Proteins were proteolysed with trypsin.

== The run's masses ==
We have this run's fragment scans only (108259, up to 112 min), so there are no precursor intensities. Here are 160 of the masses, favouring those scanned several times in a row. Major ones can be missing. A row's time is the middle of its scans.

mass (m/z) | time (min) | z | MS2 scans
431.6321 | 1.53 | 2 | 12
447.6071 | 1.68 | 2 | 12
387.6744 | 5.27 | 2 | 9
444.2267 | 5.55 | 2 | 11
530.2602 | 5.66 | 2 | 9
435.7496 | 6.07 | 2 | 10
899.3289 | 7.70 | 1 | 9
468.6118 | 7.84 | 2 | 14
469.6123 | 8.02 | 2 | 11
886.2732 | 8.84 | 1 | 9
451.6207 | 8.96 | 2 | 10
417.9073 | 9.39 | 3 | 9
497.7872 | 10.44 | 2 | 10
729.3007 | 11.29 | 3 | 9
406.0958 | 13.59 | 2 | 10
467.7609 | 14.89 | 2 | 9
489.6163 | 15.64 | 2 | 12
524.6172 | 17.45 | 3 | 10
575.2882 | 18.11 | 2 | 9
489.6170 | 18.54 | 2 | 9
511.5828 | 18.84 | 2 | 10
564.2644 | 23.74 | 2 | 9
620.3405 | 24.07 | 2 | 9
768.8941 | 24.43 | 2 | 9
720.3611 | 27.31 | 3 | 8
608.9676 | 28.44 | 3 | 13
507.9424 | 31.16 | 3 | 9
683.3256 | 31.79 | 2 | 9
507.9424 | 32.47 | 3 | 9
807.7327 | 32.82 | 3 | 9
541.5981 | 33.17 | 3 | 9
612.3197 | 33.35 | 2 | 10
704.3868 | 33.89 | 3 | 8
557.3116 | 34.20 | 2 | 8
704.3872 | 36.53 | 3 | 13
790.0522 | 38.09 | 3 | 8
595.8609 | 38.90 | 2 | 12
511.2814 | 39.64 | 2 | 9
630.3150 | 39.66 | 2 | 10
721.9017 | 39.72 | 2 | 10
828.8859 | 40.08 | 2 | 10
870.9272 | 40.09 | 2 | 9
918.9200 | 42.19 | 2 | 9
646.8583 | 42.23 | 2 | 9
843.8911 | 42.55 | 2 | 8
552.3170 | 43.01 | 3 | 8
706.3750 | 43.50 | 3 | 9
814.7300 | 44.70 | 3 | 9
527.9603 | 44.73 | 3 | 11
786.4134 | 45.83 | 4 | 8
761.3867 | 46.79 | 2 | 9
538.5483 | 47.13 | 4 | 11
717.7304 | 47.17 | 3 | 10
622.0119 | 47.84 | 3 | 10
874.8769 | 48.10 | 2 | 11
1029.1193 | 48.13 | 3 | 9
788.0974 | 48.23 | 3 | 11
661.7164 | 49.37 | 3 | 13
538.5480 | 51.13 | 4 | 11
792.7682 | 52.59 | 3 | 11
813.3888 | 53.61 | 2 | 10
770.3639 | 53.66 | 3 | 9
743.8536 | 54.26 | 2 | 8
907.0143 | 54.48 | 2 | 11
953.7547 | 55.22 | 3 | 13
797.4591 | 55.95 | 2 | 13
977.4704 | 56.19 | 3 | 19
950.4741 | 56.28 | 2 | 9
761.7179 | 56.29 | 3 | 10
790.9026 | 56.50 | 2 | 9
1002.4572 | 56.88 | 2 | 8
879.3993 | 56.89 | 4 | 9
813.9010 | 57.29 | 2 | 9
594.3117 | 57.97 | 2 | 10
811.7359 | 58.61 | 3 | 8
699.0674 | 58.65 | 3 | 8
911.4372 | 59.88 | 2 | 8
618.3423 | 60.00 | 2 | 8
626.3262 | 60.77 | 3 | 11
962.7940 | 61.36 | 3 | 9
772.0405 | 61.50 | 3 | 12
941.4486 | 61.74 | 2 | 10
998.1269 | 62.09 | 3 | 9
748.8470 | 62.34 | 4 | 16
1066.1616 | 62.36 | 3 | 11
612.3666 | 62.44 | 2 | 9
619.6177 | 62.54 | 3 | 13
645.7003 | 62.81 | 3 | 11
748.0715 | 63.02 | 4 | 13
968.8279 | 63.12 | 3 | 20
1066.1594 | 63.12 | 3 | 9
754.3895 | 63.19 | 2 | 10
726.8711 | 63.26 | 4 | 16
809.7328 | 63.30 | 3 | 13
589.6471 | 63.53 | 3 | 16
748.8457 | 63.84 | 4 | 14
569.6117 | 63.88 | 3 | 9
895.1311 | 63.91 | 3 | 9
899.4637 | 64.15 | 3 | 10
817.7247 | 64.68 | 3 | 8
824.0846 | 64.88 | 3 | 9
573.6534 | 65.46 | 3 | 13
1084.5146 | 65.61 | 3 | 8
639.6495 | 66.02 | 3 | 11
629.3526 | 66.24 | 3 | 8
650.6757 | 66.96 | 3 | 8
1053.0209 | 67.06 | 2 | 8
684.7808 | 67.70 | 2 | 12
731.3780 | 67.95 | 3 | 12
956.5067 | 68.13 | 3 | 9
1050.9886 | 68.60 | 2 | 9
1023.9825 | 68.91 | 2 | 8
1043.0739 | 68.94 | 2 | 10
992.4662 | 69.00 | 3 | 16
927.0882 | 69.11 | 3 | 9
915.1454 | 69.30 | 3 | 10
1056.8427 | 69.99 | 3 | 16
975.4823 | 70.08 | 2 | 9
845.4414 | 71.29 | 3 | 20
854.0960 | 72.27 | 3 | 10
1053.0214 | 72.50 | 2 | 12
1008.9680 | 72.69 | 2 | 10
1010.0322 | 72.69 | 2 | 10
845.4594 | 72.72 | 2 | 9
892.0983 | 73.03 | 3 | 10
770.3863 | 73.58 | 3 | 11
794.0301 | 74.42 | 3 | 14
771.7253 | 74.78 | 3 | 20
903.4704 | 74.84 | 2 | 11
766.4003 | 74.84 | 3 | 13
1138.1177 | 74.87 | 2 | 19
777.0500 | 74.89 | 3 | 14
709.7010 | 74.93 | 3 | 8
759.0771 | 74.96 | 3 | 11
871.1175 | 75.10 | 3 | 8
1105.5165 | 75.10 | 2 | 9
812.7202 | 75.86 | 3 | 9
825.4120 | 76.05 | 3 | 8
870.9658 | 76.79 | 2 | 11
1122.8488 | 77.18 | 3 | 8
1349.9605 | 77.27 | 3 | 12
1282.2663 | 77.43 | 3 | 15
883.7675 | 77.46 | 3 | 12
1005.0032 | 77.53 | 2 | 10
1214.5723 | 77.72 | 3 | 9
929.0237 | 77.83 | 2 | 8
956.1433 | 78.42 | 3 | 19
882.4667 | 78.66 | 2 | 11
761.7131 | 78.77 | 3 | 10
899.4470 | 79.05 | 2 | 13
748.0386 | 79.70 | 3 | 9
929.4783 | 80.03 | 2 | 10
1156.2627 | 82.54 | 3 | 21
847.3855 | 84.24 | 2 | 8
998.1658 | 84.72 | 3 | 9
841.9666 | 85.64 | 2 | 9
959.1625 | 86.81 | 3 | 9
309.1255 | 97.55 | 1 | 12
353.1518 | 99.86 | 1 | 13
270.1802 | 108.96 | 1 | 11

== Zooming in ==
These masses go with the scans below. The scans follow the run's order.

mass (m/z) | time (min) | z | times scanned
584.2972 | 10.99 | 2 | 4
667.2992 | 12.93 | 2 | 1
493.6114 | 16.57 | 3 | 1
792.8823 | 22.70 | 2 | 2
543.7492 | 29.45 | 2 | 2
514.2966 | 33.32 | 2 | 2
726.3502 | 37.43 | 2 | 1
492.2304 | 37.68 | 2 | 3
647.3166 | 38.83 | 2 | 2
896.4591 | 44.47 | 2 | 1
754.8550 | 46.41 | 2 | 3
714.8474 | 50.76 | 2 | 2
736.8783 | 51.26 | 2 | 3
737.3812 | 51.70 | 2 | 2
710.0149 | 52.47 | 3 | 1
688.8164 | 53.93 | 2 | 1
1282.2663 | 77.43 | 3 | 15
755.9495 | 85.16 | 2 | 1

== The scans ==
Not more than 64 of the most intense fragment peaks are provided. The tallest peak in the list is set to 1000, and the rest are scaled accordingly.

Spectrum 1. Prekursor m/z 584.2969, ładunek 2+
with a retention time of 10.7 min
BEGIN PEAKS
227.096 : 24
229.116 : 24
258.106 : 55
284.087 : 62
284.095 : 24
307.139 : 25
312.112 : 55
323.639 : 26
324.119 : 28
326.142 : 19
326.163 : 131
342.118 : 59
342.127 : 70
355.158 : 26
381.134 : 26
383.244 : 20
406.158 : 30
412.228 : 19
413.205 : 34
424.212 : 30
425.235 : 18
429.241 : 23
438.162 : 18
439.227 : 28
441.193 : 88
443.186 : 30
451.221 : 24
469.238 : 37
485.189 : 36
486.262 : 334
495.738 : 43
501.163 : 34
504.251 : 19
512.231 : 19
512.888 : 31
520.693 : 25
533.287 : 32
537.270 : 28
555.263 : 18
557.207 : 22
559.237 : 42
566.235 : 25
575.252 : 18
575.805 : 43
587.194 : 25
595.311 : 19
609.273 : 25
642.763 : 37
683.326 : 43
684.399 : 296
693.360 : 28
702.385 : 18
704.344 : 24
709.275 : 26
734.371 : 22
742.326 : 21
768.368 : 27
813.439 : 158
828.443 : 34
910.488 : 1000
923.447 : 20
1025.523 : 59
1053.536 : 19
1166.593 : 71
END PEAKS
Likeliest peptide: AADPEVVGPNAK
Estimated confidence: 0.99
Explained peaks:
429.241: y4+
486.262: y5+
684.399: y7+
813.439: y8+
910.488: y9+
1025.523: y10+
258.106: b3+
355.158: b4+
469.238: y5-NH3+
229.116: int(EV)
324.119: int(DPE-H2O)
342.127: int(DPE)
425.235: int(PEVV)
441.193: int(DPEV)

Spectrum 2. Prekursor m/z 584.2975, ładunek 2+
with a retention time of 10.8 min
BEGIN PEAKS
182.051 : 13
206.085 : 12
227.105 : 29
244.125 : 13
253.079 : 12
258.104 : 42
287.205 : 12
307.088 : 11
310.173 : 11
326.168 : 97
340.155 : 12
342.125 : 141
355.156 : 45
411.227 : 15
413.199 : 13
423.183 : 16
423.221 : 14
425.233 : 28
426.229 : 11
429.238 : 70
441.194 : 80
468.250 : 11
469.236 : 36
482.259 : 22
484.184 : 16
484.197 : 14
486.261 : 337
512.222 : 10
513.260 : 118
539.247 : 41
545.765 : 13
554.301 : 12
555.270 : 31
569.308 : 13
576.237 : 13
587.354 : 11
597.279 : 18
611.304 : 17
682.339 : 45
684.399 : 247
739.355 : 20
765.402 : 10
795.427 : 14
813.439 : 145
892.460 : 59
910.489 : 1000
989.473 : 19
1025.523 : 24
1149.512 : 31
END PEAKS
Same precursor as scan 1 and at about the same time. The peaks in common include that scan's b3+, b4+, y4+, y5+, y7+, y8+, y9+ and y10+.
Likeliest peptide: AADPEVVGPNAK
Estimated confidence: 0.99
Explained peaks:
429.238: y4+
486.261: y5+
684.399: y7+
813.439: y8+
910.489: y9+
1025.523: y10+
513.260: y10++
258.104: b3+
355.156: b4+
484.197: b5+
682.339: b7+
739.355: b8+
469.236: y5-NH3+
795.427: y8-H2O+
326.168: int(PEV)
340.155: int(GPNA)
342.125: int(DPE)
425.233: int(PEVV)
441.194: int(DPEV)

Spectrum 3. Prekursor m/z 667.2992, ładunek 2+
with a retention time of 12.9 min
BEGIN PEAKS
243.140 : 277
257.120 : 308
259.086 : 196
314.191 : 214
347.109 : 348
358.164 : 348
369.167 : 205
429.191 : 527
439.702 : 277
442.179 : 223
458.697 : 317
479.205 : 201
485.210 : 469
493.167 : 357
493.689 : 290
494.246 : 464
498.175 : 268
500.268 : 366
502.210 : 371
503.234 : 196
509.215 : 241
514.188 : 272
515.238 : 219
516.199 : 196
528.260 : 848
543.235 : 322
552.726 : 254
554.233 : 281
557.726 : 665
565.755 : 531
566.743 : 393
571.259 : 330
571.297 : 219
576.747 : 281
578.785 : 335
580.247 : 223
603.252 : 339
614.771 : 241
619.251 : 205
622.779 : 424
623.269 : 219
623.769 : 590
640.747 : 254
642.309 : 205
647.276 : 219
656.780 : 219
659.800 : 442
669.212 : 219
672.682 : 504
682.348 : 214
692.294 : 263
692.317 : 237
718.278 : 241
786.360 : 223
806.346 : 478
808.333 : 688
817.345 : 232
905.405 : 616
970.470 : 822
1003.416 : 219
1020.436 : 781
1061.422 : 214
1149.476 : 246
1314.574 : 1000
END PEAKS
Likeliest peptide: ALEDVNKAEC[+57.0215]NA
Estimated confidence: 0.99
Explained peaks:
493.167: y4+
692.294: y6+
806.346: y7+
905.405: y8+
1020.436: y9+
1149.476: y10+
429.191: b4+
528.260: b5+
642.309: b6+
970.470: b9+
565.755: b10++
622.779: b11++
1003.416: y9-NH3+
502.210: y9-NH3++
623.269: y11-NH3++
500.268: a5+

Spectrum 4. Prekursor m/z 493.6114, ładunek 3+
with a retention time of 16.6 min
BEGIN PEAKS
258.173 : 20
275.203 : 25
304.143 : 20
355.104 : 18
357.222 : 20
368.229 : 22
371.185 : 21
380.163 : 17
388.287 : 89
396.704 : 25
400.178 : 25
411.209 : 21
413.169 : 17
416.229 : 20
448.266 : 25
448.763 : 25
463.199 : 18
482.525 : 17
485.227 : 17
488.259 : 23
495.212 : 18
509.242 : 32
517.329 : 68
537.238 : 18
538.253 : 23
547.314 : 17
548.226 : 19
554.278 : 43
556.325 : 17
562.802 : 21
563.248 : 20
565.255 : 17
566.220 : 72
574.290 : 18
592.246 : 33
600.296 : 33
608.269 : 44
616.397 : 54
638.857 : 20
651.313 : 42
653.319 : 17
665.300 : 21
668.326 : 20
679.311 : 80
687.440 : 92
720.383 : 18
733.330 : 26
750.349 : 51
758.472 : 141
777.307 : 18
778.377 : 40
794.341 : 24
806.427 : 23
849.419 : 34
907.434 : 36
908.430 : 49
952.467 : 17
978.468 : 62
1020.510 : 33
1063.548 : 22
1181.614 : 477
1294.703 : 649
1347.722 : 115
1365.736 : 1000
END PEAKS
Likeliest peptide: IAIGNDHAAVELKK
Estimated confidence: 0.99
Explained peaks:
275.203: y2+
388.287: y3+
517.329: y4+
616.397: y5+
687.440: y6+
758.472: y7+
448.266: y8++
562.802: y10++
1181.614: y11+
1294.703: y12+
1365.736: y13+
396.704: b8++
554.278: y10-NH3++
638.857: y12-H2O++
1347.722: y13-H2O+
400.178: int(IGND)

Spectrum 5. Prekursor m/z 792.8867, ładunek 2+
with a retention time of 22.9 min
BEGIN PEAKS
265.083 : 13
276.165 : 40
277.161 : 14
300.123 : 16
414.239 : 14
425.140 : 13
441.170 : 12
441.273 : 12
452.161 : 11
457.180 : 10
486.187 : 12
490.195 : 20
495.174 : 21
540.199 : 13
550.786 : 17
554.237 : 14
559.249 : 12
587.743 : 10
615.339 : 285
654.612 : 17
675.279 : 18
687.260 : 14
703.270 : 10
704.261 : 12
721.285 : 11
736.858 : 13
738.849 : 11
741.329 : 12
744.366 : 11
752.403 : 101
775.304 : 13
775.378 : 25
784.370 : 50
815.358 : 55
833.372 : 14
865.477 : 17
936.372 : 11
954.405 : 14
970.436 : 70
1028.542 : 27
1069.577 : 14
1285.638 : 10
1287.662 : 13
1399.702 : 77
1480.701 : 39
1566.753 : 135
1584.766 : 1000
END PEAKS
Likeliest peptide: NANGEAYIHPLETR
Estimated confidence: 0.99
Explained peaks:
276.165: y2+
615.339: y5+
752.403: y6+
865.477: y7+
1028.542: y8+
1285.638: y11+
1399.702: y12+
300.123: b3+
486.187: b5+
833.372: b8+
970.436: b9+
540.199: b6-NH3+
703.270: b7-NH3+
815.358: b8-H2O+
784.370: parent-NH3++
1584.766: parent+

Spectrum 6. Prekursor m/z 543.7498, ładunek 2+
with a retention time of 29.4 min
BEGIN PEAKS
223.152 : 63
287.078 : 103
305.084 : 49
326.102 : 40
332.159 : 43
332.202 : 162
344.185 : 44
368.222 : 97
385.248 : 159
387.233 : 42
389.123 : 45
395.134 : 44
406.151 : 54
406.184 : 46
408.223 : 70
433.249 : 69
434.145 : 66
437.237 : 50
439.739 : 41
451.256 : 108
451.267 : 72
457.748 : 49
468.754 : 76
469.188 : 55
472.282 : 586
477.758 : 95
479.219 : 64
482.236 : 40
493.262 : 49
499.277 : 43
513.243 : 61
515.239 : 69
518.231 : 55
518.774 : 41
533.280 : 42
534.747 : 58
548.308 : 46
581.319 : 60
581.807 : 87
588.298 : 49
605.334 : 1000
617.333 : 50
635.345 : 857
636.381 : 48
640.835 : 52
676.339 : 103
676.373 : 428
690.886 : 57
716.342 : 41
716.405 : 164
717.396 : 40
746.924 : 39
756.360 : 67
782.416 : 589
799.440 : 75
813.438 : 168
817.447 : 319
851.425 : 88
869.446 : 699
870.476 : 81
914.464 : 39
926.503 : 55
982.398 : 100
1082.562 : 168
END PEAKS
Likeliest peptide: GC[+57.0215]SFYSPIR
Estimated confidence: 0.99
Explained peaks:
385.248: y3+
472.282: y4+
635.345: y5+
782.416: y6+
869.446: y7+
515.239: y8++
305.084: b3+
368.222: y3-NH3+
617.333: y5-H2O+
851.425: y7-H2O+
287.078: b3-H2O+
434.145: b4-H2O+
534.747: parent-H2O++
395.134: int(C[+57.0215]SF)

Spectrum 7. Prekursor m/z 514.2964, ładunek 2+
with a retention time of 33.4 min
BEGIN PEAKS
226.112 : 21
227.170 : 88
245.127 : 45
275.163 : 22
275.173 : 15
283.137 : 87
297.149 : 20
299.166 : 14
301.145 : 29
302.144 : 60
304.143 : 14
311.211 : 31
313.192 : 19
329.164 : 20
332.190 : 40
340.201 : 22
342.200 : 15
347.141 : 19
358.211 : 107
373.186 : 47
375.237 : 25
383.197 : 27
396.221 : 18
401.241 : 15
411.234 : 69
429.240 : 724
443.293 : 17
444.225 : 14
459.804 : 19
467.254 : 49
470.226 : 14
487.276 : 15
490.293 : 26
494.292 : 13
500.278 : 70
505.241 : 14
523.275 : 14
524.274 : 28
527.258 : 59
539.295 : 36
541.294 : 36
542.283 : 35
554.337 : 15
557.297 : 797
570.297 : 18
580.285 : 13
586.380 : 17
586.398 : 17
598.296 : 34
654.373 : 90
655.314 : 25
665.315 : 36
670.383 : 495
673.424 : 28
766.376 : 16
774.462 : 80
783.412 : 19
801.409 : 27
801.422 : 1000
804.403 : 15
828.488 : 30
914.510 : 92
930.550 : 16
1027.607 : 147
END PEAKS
Likeliest peptide: IIMLGAPGAGK
Estimated confidence: 0.99
Explained peaks:
275.173: y3+
332.190: y4+
429.240: y5+
500.278: y6+
557.297: y7+
670.383: y8+
801.422: y9+
914.510: y10+
227.170: b2+
358.211: b3+
340.201: b3-H2O+
283.137: int(GAPG)
373.186: int(MLGA)

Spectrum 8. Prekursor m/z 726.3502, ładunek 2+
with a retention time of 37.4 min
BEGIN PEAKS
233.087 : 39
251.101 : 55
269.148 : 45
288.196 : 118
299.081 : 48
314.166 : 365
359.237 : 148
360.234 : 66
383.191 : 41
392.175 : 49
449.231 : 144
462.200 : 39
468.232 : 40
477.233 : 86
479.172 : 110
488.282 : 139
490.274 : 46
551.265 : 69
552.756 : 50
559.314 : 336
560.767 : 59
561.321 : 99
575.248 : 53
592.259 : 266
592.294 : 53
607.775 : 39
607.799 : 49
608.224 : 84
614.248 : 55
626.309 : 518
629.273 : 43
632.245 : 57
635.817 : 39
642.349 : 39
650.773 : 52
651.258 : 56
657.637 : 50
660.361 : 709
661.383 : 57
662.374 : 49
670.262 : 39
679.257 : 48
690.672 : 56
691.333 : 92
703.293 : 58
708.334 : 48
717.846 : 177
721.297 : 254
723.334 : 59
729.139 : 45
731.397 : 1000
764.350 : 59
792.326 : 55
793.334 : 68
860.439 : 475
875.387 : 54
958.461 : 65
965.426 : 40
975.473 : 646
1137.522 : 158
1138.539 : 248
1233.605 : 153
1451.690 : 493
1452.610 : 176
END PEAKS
Likeliest peptide: AEIYDEATAEAIR
Estimated confidence: 0.99
Explained peaks:
288.196: y2+
359.237: y3+
488.282: y4+
559.314: y5+
660.361: y6+
731.397: y7+
860.439: y8+
975.473: y9+
1138.539: y10+
626.309: y11++
314.166: b3+
477.233: b4+
592.259: b5+
721.297: b6+
792.326: b7+
642.349: y6-H2O+
560.767: y10-H2O++
1233.605: y11-H2O+
703.293: b6-H2O+
875.387: b8-H2O+
717.846: parent-NH3++
1451.690: parent+
392.175: int(IYD)
479.172: int(YDEA)

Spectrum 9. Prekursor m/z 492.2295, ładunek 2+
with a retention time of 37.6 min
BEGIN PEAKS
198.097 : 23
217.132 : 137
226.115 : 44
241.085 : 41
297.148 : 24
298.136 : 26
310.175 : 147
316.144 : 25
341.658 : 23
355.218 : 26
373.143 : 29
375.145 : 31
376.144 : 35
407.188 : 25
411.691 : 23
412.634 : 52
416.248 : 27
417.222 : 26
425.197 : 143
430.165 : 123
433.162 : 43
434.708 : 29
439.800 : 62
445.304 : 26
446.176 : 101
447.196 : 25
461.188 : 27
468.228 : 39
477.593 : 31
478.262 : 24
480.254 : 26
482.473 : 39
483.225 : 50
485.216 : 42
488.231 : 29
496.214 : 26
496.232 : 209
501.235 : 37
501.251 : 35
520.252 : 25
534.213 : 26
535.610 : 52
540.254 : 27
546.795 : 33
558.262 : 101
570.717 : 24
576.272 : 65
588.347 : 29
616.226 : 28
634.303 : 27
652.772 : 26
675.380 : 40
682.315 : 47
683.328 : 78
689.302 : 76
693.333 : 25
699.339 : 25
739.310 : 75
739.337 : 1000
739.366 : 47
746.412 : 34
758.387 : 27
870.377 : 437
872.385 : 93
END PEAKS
Likeliest peptide: IMGWADKY
Estimated confidence: 0.99
Explained peaks:
310.175: y2+
425.197: y3+
496.232: y4+
682.315: y5+
341.658: y5++
739.337: y6+
870.377: y7+
488.231: b4+
407.188: y3-H2O+
217.132: a2+
483.225: parent-H2O++
375.145: int(MGW)

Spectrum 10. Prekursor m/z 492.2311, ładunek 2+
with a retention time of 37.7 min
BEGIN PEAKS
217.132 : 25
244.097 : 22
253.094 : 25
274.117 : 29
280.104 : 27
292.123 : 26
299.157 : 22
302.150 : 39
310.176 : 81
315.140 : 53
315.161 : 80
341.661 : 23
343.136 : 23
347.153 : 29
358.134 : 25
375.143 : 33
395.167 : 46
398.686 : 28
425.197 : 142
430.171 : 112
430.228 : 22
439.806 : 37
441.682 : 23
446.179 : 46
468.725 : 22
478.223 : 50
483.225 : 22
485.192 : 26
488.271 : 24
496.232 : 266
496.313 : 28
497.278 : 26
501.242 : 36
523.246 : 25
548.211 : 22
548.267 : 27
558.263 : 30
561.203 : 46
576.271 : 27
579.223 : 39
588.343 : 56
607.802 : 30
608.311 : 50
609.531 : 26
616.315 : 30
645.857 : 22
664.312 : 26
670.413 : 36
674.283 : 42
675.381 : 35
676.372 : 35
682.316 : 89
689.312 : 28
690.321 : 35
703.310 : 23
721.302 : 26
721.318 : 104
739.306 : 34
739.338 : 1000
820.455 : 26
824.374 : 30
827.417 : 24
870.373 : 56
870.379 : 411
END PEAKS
The same precursor as scan 9 and at about the same time. Recurring here: that scan's y2+, y3+, y4+, y5+, y5++, y6+ and y7+.
Likeliest peptide: IMGWADKY
Estimated confidence: 0.99
Explained peaks:
310.176: y2+
425.197: y3+
496.232: y4+
682.316: y5+
341.661: y5++
739.338: y6+
870.379: y7+
302.150: b3+
674.283: b6+
478.223: y4-H2O+
664.312: y5-H2O+
721.318: y6-H2O+
217.132: a2+
483.225: parent-H2O++
315.140: int(GWA)
315.161: int(ADK)
375.143: int(MGW)
430.171: int(GWAD)
501.242: int(WADK)

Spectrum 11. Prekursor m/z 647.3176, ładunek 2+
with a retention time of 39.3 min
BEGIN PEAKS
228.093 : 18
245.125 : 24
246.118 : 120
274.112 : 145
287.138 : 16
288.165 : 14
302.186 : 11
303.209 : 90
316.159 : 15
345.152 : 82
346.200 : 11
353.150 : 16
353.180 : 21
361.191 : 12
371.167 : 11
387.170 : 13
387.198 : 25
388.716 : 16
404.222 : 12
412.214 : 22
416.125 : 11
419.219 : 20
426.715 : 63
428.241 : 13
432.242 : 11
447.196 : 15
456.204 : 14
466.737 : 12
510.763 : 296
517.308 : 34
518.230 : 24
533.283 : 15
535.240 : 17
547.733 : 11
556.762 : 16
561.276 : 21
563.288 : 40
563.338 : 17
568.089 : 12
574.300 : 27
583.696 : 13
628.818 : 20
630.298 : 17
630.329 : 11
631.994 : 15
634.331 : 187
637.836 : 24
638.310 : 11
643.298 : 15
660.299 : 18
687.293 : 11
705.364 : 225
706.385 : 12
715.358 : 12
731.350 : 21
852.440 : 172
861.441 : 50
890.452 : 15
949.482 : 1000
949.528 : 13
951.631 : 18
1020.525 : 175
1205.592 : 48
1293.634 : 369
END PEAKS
Likeliest peptide: SWAPFAAMEKR
Estimated confidence: 0.99
Explained peaks:
303.209: y2+
563.288: y4+
634.331: y5+
705.364: y6+
353.180: y6++
852.440: y7+
426.715: y7++
949.482: y8+
1020.525: y9+
510.763: y9++
274.112: b2+
345.152: b3+
660.299: b6+
731.350: b7+
466.737: y8-NH3++
246.118: a2+
638.310: parent-H2O++
1293.634: parent+
245.125: int(PF)
387.198: int(APFA)

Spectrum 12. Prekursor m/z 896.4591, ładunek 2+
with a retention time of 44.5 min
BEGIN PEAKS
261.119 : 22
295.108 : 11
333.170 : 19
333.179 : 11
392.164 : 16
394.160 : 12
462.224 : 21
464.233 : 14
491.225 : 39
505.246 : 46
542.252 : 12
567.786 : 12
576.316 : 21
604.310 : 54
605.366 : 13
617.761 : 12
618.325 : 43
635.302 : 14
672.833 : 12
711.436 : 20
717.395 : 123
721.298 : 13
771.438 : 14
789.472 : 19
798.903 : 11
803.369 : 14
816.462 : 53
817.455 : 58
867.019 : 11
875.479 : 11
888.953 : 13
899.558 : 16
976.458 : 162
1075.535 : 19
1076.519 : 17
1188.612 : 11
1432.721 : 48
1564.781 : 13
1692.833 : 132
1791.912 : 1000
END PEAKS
Likeliest peptide: VPYMLIVGAKEEEEGK
Estimated confidence: 0.99
Explained peaks:
333.179: y3+
462.224: y4+
976.458: y9+
1075.535: y10+
1188.612: y11+
1432.721: y13+
1692.833: y15+
491.225: b4+
604.310: b5+
717.395: b6+
816.462: b7+
576.316: a5+
1791.912: parent+
505.246: int(PYML)
618.325: int(PYMLI)

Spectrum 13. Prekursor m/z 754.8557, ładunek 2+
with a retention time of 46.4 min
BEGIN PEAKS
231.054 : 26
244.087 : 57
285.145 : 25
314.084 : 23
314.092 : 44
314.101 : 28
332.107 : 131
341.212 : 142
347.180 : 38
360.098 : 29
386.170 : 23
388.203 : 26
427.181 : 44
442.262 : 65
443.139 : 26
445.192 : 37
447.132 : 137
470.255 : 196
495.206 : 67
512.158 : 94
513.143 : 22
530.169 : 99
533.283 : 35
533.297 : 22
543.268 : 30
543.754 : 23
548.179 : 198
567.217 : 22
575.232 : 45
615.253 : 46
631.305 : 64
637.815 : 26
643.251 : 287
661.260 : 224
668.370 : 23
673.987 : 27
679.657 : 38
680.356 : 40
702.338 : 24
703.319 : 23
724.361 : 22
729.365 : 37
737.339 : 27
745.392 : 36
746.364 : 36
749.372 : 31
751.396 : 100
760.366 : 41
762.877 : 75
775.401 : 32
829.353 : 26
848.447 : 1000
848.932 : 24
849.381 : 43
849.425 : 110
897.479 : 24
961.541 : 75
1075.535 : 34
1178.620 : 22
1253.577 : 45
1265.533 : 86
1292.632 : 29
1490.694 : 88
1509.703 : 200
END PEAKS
Likeliest peptide: SEDDTLPAFSVEAK
Estimated confidence: 0.99
Explained peaks:
533.297: y5+
680.356: y6+
751.396: y7+
848.447: y8+
961.541: y9+
1292.632: y12+
332.107: b3+
447.132: b4+
548.179: b5+
661.260: b6+
829.353: b8+
637.815: y12-H2O++
702.338: y13-H2O++
314.101: b3-H2O+
530.169: b5-H2O+
643.251: b6-H2O+
445.192: int(DDTL)
631.305: int(PAFSVE)

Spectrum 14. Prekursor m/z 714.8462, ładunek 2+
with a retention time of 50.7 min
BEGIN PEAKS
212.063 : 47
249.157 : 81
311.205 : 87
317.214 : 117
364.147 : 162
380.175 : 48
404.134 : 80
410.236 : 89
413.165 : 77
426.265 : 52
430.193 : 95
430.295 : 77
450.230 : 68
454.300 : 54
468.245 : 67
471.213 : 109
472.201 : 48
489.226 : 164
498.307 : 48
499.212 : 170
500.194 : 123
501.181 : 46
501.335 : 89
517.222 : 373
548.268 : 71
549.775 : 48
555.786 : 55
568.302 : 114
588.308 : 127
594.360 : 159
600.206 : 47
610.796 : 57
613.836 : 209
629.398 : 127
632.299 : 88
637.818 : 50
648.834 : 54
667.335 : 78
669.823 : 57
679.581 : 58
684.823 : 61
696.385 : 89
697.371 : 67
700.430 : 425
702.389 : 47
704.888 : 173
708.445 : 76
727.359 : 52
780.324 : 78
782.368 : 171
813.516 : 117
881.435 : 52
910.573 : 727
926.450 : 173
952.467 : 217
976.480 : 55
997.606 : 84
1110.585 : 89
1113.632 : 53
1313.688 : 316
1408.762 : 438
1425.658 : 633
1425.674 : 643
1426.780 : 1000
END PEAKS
Likeliest peptide: YAEIAVDYTDLR
Estimated confidence: 0.80
Explained peaks:
667.335: y5+
782.368: y6+
881.435: y7+
952.467: y8+
364.147: b3+
548.268: b5+

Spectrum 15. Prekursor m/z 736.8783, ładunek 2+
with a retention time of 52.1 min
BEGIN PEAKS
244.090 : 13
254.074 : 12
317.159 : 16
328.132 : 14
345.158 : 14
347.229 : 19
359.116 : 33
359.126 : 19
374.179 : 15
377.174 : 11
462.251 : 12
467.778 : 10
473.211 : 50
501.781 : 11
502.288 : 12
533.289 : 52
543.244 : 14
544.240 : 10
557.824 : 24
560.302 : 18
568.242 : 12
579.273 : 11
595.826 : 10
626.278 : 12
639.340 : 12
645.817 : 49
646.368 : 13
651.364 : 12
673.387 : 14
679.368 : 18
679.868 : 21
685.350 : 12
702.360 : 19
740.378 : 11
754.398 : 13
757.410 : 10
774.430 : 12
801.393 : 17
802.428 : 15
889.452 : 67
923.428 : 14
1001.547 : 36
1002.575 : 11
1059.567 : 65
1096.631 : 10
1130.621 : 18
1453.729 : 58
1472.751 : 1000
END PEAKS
Likeliest peptide: DGGELAKELENLGK
Estimated confidence: 0.90
Explained peaks:
560.302: y5+
673.387: y6+
802.428: y7+
557.824: y10++
679.368: y13++
359.116: b4+
543.244: b6+
1096.631: y10-H2O+
1472.751: parent+
679.868: y13++ isotope

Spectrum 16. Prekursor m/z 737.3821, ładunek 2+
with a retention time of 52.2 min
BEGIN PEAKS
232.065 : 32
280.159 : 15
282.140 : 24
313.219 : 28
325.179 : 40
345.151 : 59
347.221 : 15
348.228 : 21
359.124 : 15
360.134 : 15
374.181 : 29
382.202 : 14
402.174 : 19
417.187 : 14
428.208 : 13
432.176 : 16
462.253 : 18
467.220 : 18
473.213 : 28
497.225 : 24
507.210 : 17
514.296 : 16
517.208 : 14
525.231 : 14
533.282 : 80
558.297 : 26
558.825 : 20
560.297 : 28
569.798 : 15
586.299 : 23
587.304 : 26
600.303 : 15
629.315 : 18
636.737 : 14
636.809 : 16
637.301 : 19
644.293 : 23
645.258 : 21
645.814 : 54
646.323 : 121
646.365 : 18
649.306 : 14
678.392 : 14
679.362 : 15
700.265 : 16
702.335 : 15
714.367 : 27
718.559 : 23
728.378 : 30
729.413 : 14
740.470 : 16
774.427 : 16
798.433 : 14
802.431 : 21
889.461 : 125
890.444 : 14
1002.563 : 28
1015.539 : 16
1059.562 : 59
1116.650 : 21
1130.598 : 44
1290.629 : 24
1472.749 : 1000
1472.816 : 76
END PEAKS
Likeliest peptide: DGGELAKELENLGK picked at isotope +1
Estimated confidence: 0.50
Explained peaks:
560.297: y5+
802.431: y7+
679.362: y13++
359.124: b4+
525.231: b6-H2O+
728.378: parent-NH3++

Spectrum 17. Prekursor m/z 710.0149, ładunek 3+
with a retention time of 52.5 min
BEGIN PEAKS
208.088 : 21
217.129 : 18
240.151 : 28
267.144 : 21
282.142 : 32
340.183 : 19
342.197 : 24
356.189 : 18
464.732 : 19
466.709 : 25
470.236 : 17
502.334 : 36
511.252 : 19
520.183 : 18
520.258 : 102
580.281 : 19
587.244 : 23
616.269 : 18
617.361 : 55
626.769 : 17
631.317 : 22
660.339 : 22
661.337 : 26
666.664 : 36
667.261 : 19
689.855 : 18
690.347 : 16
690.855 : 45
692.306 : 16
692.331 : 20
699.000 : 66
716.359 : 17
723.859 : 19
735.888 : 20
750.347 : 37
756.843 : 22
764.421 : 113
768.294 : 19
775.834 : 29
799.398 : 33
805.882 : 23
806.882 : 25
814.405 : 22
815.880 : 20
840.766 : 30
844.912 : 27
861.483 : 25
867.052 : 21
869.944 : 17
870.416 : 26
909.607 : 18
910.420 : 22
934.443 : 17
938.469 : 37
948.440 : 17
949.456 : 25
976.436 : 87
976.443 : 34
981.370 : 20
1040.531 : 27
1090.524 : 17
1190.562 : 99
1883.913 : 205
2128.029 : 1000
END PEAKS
Likeliest peptide: unidentified

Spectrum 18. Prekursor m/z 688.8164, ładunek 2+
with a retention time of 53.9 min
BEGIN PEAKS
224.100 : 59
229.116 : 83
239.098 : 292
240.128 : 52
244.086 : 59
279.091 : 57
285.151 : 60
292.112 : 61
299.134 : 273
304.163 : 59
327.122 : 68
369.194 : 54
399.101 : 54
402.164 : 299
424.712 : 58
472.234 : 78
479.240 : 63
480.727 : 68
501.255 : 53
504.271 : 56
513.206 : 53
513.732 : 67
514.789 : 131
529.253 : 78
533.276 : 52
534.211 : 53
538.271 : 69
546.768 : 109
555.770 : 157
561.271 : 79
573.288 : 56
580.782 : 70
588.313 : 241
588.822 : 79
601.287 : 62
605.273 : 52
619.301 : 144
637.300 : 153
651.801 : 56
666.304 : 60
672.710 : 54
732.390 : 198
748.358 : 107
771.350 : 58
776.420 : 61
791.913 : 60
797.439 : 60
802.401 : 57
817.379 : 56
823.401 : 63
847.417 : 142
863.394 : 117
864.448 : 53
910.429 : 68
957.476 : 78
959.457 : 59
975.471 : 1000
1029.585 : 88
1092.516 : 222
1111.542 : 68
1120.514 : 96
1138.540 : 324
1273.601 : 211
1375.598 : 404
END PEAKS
Likeliest peptide: IDDKFLDQYYG
Estimated confidence: 0.99
Explained peaks:
239.098: y2+
402.164: y3+
229.116: b2+
472.234: b4+
619.301: b5+
732.390: b6+
847.417: b7+
975.471: b8+
1138.540: b9+
513.206: y4-NH3+
601.287: b5-H2O+
957.476: b8-H2O+
479.240: b8-H2O++
1120.514: b9-H2O+
561.271: b9-NH3++

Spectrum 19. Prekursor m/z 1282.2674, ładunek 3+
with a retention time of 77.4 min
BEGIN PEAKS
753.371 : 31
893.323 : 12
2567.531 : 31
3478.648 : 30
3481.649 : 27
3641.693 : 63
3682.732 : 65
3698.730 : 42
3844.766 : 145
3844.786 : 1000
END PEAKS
Likeliest peptide: unidentified

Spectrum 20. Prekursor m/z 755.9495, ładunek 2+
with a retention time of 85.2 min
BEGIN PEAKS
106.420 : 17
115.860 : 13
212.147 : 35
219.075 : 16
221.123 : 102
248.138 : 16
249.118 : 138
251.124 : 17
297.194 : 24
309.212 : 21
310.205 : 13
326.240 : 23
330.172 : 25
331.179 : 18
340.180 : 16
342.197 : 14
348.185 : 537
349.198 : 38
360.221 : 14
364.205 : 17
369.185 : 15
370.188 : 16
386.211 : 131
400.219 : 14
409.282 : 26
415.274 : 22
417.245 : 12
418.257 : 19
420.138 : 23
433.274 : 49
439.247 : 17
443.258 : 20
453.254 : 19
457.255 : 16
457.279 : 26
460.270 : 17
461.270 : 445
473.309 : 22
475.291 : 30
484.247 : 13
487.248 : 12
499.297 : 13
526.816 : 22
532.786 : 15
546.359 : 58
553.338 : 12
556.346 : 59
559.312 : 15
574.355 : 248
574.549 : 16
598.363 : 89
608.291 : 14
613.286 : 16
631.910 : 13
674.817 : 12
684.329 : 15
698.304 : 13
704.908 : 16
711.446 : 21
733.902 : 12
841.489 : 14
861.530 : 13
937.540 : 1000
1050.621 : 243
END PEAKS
Likeliest peptide: TFVIIPELVLPNR
Estimated confidence: 0.99
Explained peaks:
386.211: y3+
499.297: y4+
598.363: y5+
711.446: y6+
937.540: y8+
1050.621: y9+
249.118: b2+
348.185: b3+
461.270: b4+
574.355: b5+
369.185: y3-NH3+
460.270: y8-H2O++
443.258: b4-H2O+
556.346: b5-H2O+
221.123: a2+
433.274: a4+
546.359: a5+
326.240: int(VII)
342.197: int(ELV)
473.309: int(FVII)

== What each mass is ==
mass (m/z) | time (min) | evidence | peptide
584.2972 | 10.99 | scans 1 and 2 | AADPEVVGPNAK
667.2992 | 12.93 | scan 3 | ALEDVNKAEC[+57.0215]NA
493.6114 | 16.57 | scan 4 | IAIGNDHAAVELKK
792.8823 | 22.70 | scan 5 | NANGEAYIHPLETR
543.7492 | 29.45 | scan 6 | GC[+57.0215]SFYSPIR
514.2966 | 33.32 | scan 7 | IIMLGAPGAGK
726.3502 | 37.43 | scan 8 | AEIYDEATAEAIR
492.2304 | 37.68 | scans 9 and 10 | IMGWADKY
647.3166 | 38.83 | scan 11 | SWAPFAAMEKR
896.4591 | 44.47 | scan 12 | VPYMLIVGAKEEEEGK
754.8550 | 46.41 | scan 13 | SEDDTLPAFSVEAK
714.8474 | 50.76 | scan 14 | YAEIAVDYTDLR (uncertain)
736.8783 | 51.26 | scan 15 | DGGELAKELENLGK
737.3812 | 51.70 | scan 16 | DGGELAKELENLGK picked at isotope +1 (uncertain)
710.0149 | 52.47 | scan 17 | not assigned
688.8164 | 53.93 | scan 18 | IDDKFLDQYYG
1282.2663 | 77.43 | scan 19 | not assigned
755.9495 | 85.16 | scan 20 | TFVIIPELVLPNR